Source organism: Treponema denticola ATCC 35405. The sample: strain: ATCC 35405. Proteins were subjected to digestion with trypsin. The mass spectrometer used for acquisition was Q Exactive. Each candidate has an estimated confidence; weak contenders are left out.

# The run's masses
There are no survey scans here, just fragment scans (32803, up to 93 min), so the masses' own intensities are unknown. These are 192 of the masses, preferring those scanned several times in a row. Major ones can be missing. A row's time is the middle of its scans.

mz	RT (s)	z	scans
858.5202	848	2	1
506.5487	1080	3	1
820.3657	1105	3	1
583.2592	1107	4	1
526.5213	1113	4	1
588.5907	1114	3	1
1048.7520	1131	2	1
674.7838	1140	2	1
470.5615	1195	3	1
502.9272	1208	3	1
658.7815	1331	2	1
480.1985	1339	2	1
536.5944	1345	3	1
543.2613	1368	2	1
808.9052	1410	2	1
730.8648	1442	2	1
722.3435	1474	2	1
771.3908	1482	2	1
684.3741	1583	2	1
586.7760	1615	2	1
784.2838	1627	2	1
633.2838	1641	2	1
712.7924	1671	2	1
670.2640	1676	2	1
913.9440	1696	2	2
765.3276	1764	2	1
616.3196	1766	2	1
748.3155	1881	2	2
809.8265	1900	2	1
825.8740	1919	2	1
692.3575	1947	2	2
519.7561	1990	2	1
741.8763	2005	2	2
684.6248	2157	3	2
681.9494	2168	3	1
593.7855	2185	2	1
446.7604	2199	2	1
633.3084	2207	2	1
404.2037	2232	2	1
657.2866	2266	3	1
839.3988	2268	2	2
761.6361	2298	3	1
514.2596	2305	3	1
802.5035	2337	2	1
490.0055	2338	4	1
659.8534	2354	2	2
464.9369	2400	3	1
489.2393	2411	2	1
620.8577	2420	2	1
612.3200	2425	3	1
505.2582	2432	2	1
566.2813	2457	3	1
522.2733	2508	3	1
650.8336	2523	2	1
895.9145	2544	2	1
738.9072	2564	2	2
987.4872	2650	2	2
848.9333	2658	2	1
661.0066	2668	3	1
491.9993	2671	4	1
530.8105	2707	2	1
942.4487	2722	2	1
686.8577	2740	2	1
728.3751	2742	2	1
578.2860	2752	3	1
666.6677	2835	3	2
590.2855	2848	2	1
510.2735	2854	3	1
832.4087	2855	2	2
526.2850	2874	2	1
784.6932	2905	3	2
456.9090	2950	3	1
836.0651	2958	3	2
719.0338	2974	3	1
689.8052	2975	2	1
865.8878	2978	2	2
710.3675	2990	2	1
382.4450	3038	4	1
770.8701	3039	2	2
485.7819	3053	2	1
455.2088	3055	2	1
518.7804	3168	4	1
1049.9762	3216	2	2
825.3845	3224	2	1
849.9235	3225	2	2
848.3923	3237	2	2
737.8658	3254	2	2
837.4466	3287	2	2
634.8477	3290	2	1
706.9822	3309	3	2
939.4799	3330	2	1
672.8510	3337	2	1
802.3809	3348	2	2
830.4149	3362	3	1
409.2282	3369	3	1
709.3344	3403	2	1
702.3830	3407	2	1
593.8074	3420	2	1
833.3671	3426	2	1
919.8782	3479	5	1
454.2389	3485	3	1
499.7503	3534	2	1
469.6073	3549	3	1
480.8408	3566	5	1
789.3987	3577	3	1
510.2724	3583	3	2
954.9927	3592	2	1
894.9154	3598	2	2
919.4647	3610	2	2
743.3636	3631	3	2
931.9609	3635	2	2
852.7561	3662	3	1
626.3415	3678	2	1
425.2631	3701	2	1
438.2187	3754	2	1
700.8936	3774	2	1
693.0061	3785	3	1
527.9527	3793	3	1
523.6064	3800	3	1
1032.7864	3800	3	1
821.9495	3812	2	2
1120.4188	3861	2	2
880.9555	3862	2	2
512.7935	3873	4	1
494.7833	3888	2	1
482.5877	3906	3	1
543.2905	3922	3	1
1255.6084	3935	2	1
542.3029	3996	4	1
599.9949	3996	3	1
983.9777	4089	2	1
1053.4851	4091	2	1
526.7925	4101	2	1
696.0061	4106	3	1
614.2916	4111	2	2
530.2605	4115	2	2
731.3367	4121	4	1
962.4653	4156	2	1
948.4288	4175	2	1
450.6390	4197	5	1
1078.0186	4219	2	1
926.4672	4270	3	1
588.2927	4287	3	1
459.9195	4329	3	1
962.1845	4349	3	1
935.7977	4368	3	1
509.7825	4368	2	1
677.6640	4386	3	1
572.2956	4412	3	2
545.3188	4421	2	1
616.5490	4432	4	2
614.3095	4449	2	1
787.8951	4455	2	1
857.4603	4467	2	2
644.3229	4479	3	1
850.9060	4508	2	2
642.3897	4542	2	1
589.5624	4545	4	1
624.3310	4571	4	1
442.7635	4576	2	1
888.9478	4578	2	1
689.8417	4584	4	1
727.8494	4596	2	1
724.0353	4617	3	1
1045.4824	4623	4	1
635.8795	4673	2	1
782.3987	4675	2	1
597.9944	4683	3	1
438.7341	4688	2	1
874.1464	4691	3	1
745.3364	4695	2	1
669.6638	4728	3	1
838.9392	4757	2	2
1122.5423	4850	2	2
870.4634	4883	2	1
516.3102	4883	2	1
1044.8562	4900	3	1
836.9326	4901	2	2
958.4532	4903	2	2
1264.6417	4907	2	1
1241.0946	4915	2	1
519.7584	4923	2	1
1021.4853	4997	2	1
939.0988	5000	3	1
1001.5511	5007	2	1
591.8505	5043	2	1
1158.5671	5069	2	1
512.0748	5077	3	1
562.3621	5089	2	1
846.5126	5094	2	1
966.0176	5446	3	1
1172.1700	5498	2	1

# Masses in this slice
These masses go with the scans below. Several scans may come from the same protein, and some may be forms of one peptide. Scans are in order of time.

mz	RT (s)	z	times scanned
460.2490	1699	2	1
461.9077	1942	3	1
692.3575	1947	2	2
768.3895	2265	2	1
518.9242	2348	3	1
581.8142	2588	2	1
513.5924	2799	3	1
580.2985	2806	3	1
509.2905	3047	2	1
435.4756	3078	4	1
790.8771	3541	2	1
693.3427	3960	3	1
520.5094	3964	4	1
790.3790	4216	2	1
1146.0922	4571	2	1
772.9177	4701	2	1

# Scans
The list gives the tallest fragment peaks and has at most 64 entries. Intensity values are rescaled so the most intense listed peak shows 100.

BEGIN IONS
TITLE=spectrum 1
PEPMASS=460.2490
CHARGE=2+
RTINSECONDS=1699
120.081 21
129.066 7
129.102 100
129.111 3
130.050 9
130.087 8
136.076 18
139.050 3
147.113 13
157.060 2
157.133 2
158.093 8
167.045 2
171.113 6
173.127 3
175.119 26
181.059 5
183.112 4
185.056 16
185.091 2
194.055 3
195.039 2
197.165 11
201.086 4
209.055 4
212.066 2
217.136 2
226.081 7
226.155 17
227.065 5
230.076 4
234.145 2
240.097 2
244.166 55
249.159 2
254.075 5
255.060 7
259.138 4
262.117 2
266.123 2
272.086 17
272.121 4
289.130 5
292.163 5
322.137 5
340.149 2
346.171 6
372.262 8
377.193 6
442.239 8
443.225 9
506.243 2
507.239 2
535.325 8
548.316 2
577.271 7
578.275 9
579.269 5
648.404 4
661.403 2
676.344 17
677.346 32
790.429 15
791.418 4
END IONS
Suggested sequence: [+42.0106]-DNLYKPK
Chance of being right: 80%
Source protein: Cytoplasmic filament protein A (cfpA, Q73PF7), if the peptide is right
Peak assignments: 129.102: y1-H2O | 244.166: y2 | 136.076: immonium Y | 226.155: y2-H2O | 676.344: b5 | 272.086: b2 | 147.113: y1 | 130.050: a1 | 130.087: y1-NH3 | 535.325: y4 | 372.262: y3 | 255.060: b2-NH3 | 254.075: b2-H2O | 648.404: y5

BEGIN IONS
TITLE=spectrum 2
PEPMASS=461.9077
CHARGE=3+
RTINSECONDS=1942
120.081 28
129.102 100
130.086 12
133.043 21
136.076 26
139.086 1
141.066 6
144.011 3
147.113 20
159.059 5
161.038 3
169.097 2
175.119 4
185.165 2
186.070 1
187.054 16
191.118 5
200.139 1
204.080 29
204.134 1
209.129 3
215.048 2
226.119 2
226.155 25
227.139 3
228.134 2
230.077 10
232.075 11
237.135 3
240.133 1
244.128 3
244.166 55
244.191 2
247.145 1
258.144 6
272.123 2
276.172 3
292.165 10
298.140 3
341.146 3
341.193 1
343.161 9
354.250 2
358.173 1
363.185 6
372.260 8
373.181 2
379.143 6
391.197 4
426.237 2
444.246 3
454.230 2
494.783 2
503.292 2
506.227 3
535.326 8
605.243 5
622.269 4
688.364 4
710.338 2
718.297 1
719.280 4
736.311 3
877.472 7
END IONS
Suggested sequence: C[+57.0215]AFKDNLYKPK
Chance of being right: 99%
Source protein: Cytoplasmic filament protein A (cfpA, Q73PF7)
Peak assignments: 129.102: y1-H2O | 244.166: y2 | 204.080: a2 | 120.081: immonium F | 136.076: immonium Y | 226.155: y2-H2O | 133.043: a1 | 147.113: y1 | 130.086: y1-NH3 | 232.075: b2 | 292.165: YK internal | 230.077: DN internal | 343.161: DNL internal | 372.260: y3 | 535.326: y4 | 877.472: y7 | 379.143: b3 | 605.243: b5-NH3 | 391.197: FKD internal | 719.280: b6-NH3 | 622.269: b5 | 736.311: b6 | 276.172: FK internal | 227.139: y2-NH3 | 506.227: DNLY internal | 244.128: KD internal | 228.134: NL internal | 354.250: y3-H2O | 494.783: y8-NH3 2+ | 503.292: y8 2+ | 718.297: b6-H2O | 200.139: NL-CO internal | 358.173: KDN internal

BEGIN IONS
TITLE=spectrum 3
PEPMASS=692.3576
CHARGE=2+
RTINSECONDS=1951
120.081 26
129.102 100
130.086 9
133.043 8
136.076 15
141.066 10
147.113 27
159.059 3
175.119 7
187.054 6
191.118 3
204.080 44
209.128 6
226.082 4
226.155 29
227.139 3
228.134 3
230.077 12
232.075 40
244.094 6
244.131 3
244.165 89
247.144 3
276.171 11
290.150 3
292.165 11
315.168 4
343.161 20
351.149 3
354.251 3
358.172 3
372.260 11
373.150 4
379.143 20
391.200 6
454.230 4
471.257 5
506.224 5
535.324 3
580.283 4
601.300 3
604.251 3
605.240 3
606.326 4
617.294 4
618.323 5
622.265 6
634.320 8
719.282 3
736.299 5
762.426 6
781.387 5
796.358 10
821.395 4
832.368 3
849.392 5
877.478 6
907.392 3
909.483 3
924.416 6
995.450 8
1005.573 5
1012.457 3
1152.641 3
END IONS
The same neutral mass as scan 2, in a different charge state and at about the same time. The peaks in common include that scan's b2, b3, b5, y1, y2, y3, y4 and y7.
Suggested sequence: C[+57.0215]AFKDNLYKPK
Chance of being right: 99%
Source protein: Cytoplasmic filament protein A (cfpA, Q73PF7)
Peak assignments: 129.102: y1-H2O | 244.165: y2 | 204.080: a2 | 232.075: b2 | 226.155: y2-H2O | 147.113: y1 | 120.081: immonium F | 379.143: b3 | 343.161: DNL internal | 136.076: immonium Y | 230.077: DN internal | 276.171: FK internal | 372.260: y3 | 292.165: YK internal | 130.086: y1-NH3 | 133.043: a1 | 622.265: b5 | 391.200: FKD internal | 877.478: y7 | 849.392: b7 | 1005.573: y8 | 506.224: DNLY internal | 471.257: KDNL internal | 821.395: a7 | 535.324: y4 | 1152.641: y9 | 604.251: b5-H2O | 228.134: NL internal | 719.282: b6-NH3 | 605.240: b5-NH3 | 1012.457: b8 | 354.251: y3-H2O | 244.131: KD internal | 832.368: b7-NH3 | 227.139: y2-NH3 | 358.172: KDN internal | 351.149: a3
Apparently also in the isolation window: ENFAQSEYNQR/2 at m/z 693.31, with 175.119: y1 | 244.094: b2 | 580.283: y4 | 796.358: y6 | 924.416: y7 | 995.450: y8

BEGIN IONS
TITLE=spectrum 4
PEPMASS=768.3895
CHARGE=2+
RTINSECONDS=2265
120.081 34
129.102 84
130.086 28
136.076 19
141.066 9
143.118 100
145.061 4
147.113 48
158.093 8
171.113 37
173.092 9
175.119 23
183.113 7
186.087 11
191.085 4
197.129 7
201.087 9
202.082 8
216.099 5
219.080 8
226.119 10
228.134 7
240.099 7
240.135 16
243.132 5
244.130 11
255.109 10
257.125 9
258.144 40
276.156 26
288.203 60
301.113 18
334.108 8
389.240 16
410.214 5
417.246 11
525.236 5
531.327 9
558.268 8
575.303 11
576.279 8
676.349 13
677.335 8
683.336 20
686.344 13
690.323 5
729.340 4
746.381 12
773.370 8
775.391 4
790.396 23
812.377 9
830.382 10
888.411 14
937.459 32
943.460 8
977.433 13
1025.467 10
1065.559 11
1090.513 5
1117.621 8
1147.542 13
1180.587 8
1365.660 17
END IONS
Suggested sequence: AVGGADKFNTGEIEK
Chance of being right: 99%
Source protein: Cytoplasmic filament protein A (cfpA, Q73PF7)
Peak assignments: 143.118: a2 | 129.102: y1-H2O | 147.113: y1 | 258.144: y2-H2O | 171.113: b2 | 120.081: immonium F | 937.459: y8 | 130.086: y1-NH3 | 276.156: y2 | 790.396: y7 | 683.336: y13 2+ | 301.113: GGAD internal | 1365.660: y13 | 389.240: y3 | 676.349: y6 | 1147.542: b12 | 746.381: b8 | 186.087: GGA internal | 244.130: DK internal | 575.303: y5 | 1065.559: y9 | 1180.587: y10 | 943.460: b10-H2O | 773.370: y7-NH3 | 228.134: b3 | 243.132: EI internal | 216.099: NT internal

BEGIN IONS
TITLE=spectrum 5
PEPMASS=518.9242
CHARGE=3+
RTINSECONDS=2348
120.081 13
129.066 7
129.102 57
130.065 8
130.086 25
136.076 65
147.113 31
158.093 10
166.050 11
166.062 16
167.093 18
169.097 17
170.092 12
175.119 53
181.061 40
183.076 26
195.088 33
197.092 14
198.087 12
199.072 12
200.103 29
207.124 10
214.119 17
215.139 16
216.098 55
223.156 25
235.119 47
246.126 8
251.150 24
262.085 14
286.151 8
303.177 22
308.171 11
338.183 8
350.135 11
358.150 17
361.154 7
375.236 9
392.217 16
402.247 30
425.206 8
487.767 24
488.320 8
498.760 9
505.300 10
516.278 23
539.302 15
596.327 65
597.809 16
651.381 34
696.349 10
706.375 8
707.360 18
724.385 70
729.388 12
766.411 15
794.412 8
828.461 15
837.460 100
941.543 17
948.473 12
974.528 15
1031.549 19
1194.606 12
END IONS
Suggested sequence: VNM[+15.9949]YGHLQGHVQR
Chance of being right: 99%
Source protein: Cytoplasmic filament protein A (cfpA, Q73PF7)
Peak assignments: 724.385: y6 | 596.327: y5 | 136.076: immonium Y | 175.119: y1 | 195.088: GH internal | 402.247: y3 | 223.156: HL-CO internal | 251.150: HL internal | 487.767: y8 2+ | 516.278: y9 2+ | 303.177: y2 | 1031.549: y9 | 167.093: GH-CO internal | 707.360: y6-NH3 | 358.150: YGH internal | 214.119: b2 | 597.809: y10 2+ | 539.302: y4 | 974.528: y8 | 262.085: NM[+15.9949] internal | 197.092: b2-NH3 | 1194.606: y10 | 308.171: GHL internal | 158.093: y1-NH3 | 286.151: y2-NH3 | 361.154: b3

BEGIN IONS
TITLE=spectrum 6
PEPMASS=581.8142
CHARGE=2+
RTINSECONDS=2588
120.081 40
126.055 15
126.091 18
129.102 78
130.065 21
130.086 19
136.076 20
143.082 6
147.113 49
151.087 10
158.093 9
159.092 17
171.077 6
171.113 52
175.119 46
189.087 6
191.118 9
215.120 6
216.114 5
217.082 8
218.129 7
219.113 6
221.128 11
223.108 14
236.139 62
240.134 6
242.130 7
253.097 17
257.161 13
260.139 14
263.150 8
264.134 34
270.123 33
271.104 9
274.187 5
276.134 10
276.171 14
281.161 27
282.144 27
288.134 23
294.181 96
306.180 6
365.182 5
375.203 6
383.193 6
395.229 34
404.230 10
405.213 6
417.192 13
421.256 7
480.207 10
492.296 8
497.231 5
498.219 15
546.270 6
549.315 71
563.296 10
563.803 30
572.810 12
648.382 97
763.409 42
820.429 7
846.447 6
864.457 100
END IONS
Suggested sequence: [+42.0106]-QKTDVGAFVR
Chance of being right: 85%
Source protein: Cytoplasmic filament protein A (cfpA, Q73PF7)
Peak assignments: 864.457: y8 | 648.382: y6 | 549.315: y5 | 175.119: y1 | 763.409: y7 | 120.081: immonium F | 281.161: b2-H2O | 282.144: b2-NH3 | 498.219: b4-NH3 | 257.161: y2-NH3 | 572.810: precursor-H2O 2+ | 276.134: GAF internal | 404.230: y3-NH3 | 158.093: y1-NH3 | 492.296: y4 | 421.256: y3 | 375.203: VGAF internal | 143.082: a1 | 383.193: b3-NH3 | 846.447: y8-H2O | 171.077: b1 | 497.231: b4-H2O | 274.187: y2

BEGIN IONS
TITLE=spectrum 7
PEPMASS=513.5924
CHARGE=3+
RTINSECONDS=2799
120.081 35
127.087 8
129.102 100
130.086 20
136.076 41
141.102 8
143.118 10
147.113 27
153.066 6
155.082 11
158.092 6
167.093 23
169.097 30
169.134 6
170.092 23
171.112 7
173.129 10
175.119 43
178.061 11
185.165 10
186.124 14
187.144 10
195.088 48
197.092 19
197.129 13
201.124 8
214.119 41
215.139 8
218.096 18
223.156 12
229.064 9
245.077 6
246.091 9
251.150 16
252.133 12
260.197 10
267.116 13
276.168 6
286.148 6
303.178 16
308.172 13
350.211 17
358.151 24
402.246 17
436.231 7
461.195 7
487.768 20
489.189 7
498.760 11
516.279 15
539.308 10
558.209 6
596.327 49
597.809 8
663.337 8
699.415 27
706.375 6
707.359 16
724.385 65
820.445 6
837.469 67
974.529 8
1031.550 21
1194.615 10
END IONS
Compared with scan 5, the neutral mass is about 16.00 Da lighter. The peaks in common include that scan's y5, y6, y8, y8 2+, y9, y9 2+, y10 and y10 2+.
Suggested sequence: VNMYGHLQGHVQR
Chance of being right: 99%
Source protein: Cytoplasmic filament protein A (cfpA, Q73PF7)
Peak assignments: 837.469: y7 | 724.385: y6 | 596.327: y5 | 195.088: GH internal | 175.119: y1 | 136.076: immonium Y | 214.119: b2 | 358.151: YGH internal | 167.093: GH-CO internal | 1031.550: y9 | 487.768: y8 2+ | 197.092: b2-NH3 | 218.096: NM-CO internal | 402.246: y3 | 303.178: y2 | 251.150: HL internal | 707.359: y6-NH3 | 516.279: y9 2+ | 186.124: a2 | 308.172: GHL internal | 223.156: HL-CO internal | 1194.615: y10 | 539.308: y4 | 246.091: NM internal | 597.809: y10 2+ | 663.337: y11 2+ | 974.529: y8 | 436.231: GHLQ internal | 489.189: MYGH internal | 286.148: y2-NH3 | 820.445: y7-NH3 | 158.092: y1-NH3

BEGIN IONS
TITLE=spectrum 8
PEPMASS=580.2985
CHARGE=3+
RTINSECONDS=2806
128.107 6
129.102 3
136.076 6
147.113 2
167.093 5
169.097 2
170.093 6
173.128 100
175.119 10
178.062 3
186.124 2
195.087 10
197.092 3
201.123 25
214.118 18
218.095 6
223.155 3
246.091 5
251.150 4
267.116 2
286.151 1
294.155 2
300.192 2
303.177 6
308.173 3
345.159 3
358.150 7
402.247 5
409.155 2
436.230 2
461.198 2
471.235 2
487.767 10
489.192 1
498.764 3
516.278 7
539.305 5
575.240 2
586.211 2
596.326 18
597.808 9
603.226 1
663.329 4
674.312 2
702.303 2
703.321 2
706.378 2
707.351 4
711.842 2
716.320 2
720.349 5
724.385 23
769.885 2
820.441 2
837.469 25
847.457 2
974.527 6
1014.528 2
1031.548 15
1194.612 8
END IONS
Compared with scan 7, this peptide measures about 200.12 Da heavier. The peaks in common include that scan's y7, y8, y8 2+, y9, y9 2+, y10, y10 2+ and y11 2+.
Suggested sequence: SIVNMYGHLQGHVQR
Chance of being right: 99%
Source protein: Cytoplasmic filament protein A (cfpA, Q73PF7)
Peak assignments: 173.128: a2 | 837.469: y7 | 201.123: b2 | 724.385: y6 | 596.326: y5 | 214.118: VN internal | 1031.548: y9 | 195.087: GH internal | 175.119: y1 | 487.767: y8 2+ | 597.808: y10 2+ | 1194.612: y10 | 358.150: YGH internal | 516.278: y9 2+ | 974.527: y8 | 218.095: NM-CO internal | 136.076: immonium Y | 303.177: y2 | 246.091: NM internal | 167.093: GH-CO internal | 539.305: y4 | 402.247: y3 | 720.349: y12 2+ | 663.329: y11 2+ | 707.351: y6-NH3 | 251.150: HL internal | 345.159: VNM internal | 223.155: HL-CO internal | 308.173: GHL internal | 186.124: VN-CO internal | 711.842: y12-NH3 2+ | 1014.528: y9-NH3 | 409.155: NMY internal | 820.441: y7-NH3 | 769.885: y13 2+ | 436.230: GHLQ internal | 471.235: YGHL internal | 300.192: b3 | 294.155: GHV internal | 286.151: y2-NH3 | 489.192: MYGH internal

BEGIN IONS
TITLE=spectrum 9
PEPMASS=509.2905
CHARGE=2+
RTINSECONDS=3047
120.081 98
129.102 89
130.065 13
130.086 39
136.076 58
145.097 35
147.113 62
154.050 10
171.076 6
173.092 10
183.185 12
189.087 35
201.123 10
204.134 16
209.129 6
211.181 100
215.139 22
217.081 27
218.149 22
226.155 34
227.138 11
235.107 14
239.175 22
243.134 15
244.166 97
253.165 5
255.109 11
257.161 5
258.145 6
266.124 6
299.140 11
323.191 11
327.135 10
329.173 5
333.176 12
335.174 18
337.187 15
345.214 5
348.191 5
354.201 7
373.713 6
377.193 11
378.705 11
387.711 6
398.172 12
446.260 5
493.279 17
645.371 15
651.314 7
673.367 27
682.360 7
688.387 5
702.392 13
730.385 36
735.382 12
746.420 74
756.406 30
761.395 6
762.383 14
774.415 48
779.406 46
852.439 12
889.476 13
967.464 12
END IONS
Suggested sequence: [+26.0157]-VLDRYTPK
Chance of being right: 75%
Source protein: Cytoplasmic filament protein A (cfpA, Q73PF7), if the peptide is right
Peak assignments: 211.181: a2 | 244.166: y2 | 129.102: y1-H2O | 746.420: a6 | 147.113: y1 | 136.076: immonium Y | 774.415: b6 | 779.406: y6 | 130.086: y1-NH3 | 226.155: y2-H2O | 756.406: b6-H2O | 673.367: b5 | 239.175: b2 | 493.279: b4-NH3 | 645.371: a5 | 337.187: b5 2+ | 762.383: y6-NH3 | 378.705: b6-H2O 2+ | 227.138: y2-NH3 | 354.201: b3 | 761.395: y6-H2O | 387.711: b6 2+ | 345.214: y3

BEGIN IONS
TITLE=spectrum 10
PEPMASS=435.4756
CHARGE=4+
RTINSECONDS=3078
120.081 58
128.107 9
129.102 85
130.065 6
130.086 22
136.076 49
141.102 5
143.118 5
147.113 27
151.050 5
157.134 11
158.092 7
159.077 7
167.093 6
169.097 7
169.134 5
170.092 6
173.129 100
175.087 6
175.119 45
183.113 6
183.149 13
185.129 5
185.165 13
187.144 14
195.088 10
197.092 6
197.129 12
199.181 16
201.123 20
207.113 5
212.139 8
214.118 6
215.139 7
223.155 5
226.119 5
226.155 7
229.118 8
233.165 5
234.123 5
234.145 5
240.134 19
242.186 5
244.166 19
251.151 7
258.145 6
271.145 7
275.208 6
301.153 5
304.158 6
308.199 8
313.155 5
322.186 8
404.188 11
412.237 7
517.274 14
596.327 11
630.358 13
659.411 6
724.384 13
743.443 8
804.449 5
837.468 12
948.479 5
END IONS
The same neutral mass as scan 8, in a different charge state, but 5 min later. Shared peaks include scan 8's b2, y1, y5, y6 and y7.
Suggested sequence: SIVNMYGHLQGHVQR
Chance of being right: 90%
Source protein: Cytoplasmic filament protein A (cfpA, Q73PF7)
Peak assignments: 173.129: a2 | 136.076: immonium Y | 175.119: y1 | 201.123: b2 | 724.384: y6 | 837.468: y7 | 596.327: y5 | 158.092: y1-NH3 | 183.113: b2-H2O

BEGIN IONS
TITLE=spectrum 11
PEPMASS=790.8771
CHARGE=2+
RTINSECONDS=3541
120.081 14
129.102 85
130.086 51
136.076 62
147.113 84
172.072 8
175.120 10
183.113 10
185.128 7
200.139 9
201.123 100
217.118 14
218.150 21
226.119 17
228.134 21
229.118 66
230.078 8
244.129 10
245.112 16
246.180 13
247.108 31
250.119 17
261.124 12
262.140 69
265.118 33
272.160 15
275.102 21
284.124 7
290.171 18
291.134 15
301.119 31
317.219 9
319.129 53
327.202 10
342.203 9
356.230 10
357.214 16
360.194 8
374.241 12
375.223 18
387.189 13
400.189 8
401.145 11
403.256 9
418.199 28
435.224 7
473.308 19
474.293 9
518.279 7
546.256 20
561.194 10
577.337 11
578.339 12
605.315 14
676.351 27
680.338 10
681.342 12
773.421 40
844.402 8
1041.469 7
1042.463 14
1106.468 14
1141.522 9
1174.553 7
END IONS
Suggested sequence: DLLSNHYM[+15.9949]DVIDK with an M+2 precursor
Chance of being right: 98%
Source protein: Cytoplasmic filament protein A (cfpA, Q73PF7)
Peak assignments: 201.123: a2 | 129.102: y1-H2O | 147.113: y1 | 262.140: y2 | 229.118: b2 | 136.076: immonium Y | 130.086: y1-NH3 | 375.223: y3 | 357.214: y3-H2O | 245.112: y2-NH3 | 681.342: b6 iso1 | 680.338: b6 | 244.129: y2-H2O | 474.293: y4 | 342.203: b3 | 1041.469: b9-CH4SO

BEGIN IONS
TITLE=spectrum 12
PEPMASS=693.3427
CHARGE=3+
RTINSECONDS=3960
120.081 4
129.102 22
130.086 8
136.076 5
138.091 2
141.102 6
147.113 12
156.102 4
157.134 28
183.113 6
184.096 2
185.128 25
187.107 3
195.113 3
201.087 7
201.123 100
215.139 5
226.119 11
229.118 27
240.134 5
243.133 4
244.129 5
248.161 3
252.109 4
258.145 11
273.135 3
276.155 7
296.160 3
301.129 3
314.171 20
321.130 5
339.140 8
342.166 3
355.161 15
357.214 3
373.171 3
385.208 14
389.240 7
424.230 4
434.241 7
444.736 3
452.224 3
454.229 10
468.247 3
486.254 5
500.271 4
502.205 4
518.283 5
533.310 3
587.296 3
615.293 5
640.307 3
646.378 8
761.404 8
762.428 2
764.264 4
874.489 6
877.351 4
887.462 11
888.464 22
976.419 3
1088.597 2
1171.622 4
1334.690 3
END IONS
Suggested sequence: DLLSNHYM[+15.9949]DVIDKEIEK
Chance of being right: 99%
Source protein: Cytoplasmic filament protein A (cfpA, Q73PF7)
Peak assignments: 201.123: a2 | 229.118: b2 | 129.102: y1-H2O | 355.161: DKE-H2O internal | 147.113: y1 | 258.145: y2-H2O | 646.378: y5 | 339.140: SNH internal | 761.404: y6 | 130.086: y1-NH3 | 389.240: y3 | 276.155: y2 | 874.489: y7 | 136.076: immonium Y | 486.254: IDKE internal | 518.283: y4 | 321.130: SNH-H2O internal | 502.205: SNHY internal | 1171.622: y10-CH4SO | 500.271: y4-H2O | 452.224: LSNH internal | 373.171: DKE internal | 357.214: IDK internal | 1334.690: y11-CH4SO
Apparently also in the isolation window: AIEAIPQEVWTK/2 at m/z 692.88, with 185.128: b2 | 248.161: y2 | 314.171: b3 | 385.208: b4 | 434.241: y3 | 533.310: y4 | 887.462: y7

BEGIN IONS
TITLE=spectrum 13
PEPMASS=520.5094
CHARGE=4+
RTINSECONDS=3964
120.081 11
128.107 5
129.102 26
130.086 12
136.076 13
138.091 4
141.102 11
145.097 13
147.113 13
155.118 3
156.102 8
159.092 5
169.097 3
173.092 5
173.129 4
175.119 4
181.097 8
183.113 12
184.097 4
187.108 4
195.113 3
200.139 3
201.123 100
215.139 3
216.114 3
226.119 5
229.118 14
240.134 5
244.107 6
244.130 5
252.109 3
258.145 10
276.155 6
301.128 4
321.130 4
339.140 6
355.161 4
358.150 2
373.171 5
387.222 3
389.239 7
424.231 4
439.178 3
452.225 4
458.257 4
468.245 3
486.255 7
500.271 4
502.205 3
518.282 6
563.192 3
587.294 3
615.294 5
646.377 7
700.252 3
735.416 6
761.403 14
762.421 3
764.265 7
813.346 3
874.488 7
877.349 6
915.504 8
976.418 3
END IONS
Suggested sequence: DLLSNHYM[+15.9949]DVIDKEIEK with an M+1 precursor
Chance of being right: 95%
Source protein: Cytoplasmic filament protein A (cfpA, Q73PF7)
Peak assignments: 201.123: a2 | 129.102: y1-H2O | 761.403: y6 | 229.118: b2 | 147.113: y1 | 136.076: immonium Y | 130.086: y1-NH3 | 258.145: y2-H2O | 486.255: IDKE internal | 646.377: y5 | 389.239: y3 | 874.488: y7 | 339.140: SNH internal | 518.282: y4 | 276.155: y2 | 244.130: DK internal | 373.171: DKE internal | 321.130: SNH-H2O internal | 301.128: HY internal | 500.271: y4-H2O | 452.225: LSNH internal | 355.161: DKE-H2O internal | 252.109: NH internal | 502.205: SNHY internal | 563.192: HYM[+15.9949]D internal

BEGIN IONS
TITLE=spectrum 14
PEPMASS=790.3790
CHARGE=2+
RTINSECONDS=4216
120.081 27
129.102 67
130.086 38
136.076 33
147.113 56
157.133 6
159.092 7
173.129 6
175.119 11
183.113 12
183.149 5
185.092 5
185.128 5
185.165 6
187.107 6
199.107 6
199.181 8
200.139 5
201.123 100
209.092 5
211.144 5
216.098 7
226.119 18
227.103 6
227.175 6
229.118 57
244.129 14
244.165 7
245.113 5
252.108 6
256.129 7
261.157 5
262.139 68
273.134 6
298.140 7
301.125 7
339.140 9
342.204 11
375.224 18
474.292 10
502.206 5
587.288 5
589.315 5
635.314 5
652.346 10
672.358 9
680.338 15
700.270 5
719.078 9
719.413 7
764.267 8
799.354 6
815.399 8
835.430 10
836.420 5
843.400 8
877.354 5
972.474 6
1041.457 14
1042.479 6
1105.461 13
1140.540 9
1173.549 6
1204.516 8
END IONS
Suggested sequence: DLLSNHYM[+15.9949]DVIDK with an M+1 precursor
Chance of being right: 99%
Source protein: Cytoplasmic filament protein A (cfpA, Q73PF7)
Peak assignments: 201.123: a2 | 262.139: y2 | 129.102: y1-H2O | 229.118: b2 | 147.113: y1 | 130.086: y1-NH3 | 136.076: immonium Y | 375.224: y3 | 680.338: b6 | 1041.457: b9-CH4SO | 244.129: y2-H2O | 1105.461: b9 | 342.204: b3 | 474.292: y4 | 339.140: SNH internal | 672.358: y6-CH4SO | 199.181: LL-CO internal | 843.400: b7 | 815.399: a7 | 972.474: y8-CH4SO | 1173.549: y10-CH4SO | 252.108: NH internal | 227.175: LL internal | 502.206: SNHY internal | 589.315: y5 | 245.113: y2-NH3

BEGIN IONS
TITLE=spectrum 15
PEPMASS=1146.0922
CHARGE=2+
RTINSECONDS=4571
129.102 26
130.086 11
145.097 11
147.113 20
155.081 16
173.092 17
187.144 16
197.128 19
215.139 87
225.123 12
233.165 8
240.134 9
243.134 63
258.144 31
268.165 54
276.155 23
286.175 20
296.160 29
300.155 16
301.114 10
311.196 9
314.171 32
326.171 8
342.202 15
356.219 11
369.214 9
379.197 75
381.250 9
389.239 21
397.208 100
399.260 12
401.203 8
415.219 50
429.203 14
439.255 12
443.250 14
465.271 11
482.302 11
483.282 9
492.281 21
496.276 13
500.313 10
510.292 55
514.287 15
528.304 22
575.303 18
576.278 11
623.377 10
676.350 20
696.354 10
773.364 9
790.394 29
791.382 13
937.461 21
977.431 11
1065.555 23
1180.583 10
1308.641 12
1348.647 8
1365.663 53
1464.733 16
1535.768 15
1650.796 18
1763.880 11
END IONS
Against scan 4, this peptide measures about 755.41 Da heavier. Shared peaks include scan 4's y3, y5, y6, y7, y8, y9, y10 and y13.
Suggested sequence: EIATLLDAVGGADKFNTGEIEK
Chance of being right: 99%
Source protein: Cytoplasmic filament protein A (cfpA, Q73PF7)
Peak assignments: 397.208: b4-H2O | 215.139: a2 | 243.134: b2 | 510.292: b5-H2O | 1365.663: y13 | 415.219: b4 | 314.171: b3 | 258.144: y2-H2O | 296.160: b3-H2O | 790.394: y7 | 129.102: y1-H2O | 276.155: y2 | 1065.555: y9 | 528.304: b5 | 937.461: y8 | 389.239: y3 | 286.175: a3 | 147.113: y1 | 676.350: y6 | 1650.796: y16 | 575.303: y5 | 173.092: AT internal | 1464.733: y14 | 300.155: LDA internal | 155.081: AT-H2O internal | 342.202: LLD internal | 1535.768: y15 | 443.250: TLLD internal | 225.123: b2-H2O | 399.260: IATL internal | 1308.641: y12 | 130.086: y1-NH3 | 1763.880: y17 | 145.097: AT-CO internal | 623.377: b6-H2O | 1180.583: y10 | 301.114: GGAD internal | 773.364: y7-NH3 | 401.203: TGEI internal | 1348.647: y13-NH3

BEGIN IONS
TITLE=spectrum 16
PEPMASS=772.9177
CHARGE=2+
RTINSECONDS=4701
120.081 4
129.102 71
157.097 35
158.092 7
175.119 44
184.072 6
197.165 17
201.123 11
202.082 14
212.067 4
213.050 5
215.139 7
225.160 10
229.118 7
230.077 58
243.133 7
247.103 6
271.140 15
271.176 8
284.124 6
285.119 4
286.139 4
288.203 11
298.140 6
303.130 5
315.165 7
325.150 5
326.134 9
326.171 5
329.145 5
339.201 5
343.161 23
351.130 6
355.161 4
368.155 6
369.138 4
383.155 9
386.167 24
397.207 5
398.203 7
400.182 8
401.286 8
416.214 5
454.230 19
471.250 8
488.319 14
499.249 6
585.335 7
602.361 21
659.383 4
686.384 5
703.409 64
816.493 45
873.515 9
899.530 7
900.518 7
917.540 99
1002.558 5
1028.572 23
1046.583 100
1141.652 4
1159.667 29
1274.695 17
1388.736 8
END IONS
Suggested sequence: GVNDLETLTNSLLR
Chance of being right: 99%
Source protein: Cytoplasmic filament protein A (cfpA, Q73PF7)
Peak assignments: 1046.583: y9 | 917.540: y8 | 129.102: a2 | 703.409: y6 | 230.077: ND internal | 816.493: y7 | 175.119: y1 | 157.097: b2 | 1159.667: y10 | 386.167: b4 | 343.161: NDL internal | 1028.572: y9-H2O | 602.361: y5 | 1274.695: y11 | 271.140: b3 | 488.319: y4 | 202.082: NS internal | 288.203: y2 | 201.123: SL internal | 271.176: y2-NH3 | 401.286: y3 | 1388.736: y12 | 315.165: NSL internal | 243.133: LE internal | 215.139: TL internal | 585.335: y5-NH3 | 229.118: DL internal | 899.530: y8-H2O | 158.092: y1-NH3 | 900.518: y8-NH3 | 368.155: b4-H2O | 184.072: NS-H2O internal | 499.249: b5 | 686.384: y6-NH3 | 329.145: VND internal | 416.214: LTNS internal | 303.130: TNS internal | 369.138: b4-NH3 | 1141.652: y10-H2O | 285.119: TNS-H2O internal

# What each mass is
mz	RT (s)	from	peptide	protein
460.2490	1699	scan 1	[+42.0106]-DNLYKPK (uncertain)	cfpA, if the peptide is right
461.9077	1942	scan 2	C[+57.0215]AFKDNLYKPK	cfpA
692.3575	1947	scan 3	C[+57.0215]AFKDNLYKPK	cfpA
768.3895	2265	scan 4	AVGGADKFNTGEIEK	cfpA
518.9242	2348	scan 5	VNM[+15.9949]YGHLQGHVQR	cfpA
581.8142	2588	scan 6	[+42.0106]-QKTDVGAFVR	cfpA
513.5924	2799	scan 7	VNMYGHLQGHVQR	cfpA
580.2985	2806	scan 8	SIVNMYGHLQGHVQR	cfpA
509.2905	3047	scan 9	[+26.0157]-VLDRYTPK (uncertain)	cfpA, if the peptide is right
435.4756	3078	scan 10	SIVNMYGHLQGHVQR	cfpA
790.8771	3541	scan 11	DLLSNHYM[+15.9949]DVIDK with an M+2 precursor	cfpA
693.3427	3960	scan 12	DLLSNHYM[+15.9949]DVIDKEIEK	cfpA
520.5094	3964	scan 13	DLLSNHYM[+15.9949]DVIDKEIEK with an M+1 precursor	cfpA
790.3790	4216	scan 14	DLLSNHYM[+15.9949]DVIDK with an M+1 precursor	cfpA
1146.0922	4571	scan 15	EIATLLDAVGGADKFNTGEIEK	cfpA
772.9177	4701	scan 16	GVNDLETLTNSLLR	cfpA

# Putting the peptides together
- Scans 2, 3, 4, 5, 6, 7, 8, 10, 11, 12, 13, 14, 15 and 16: 9 peptides of Cytoplasmic filament protein A (cfpA, Q73PF7). These scans cover residues 121-181, 191-201 and 234-250 of its 682 residues. Scans 1 and 9 may belong here too.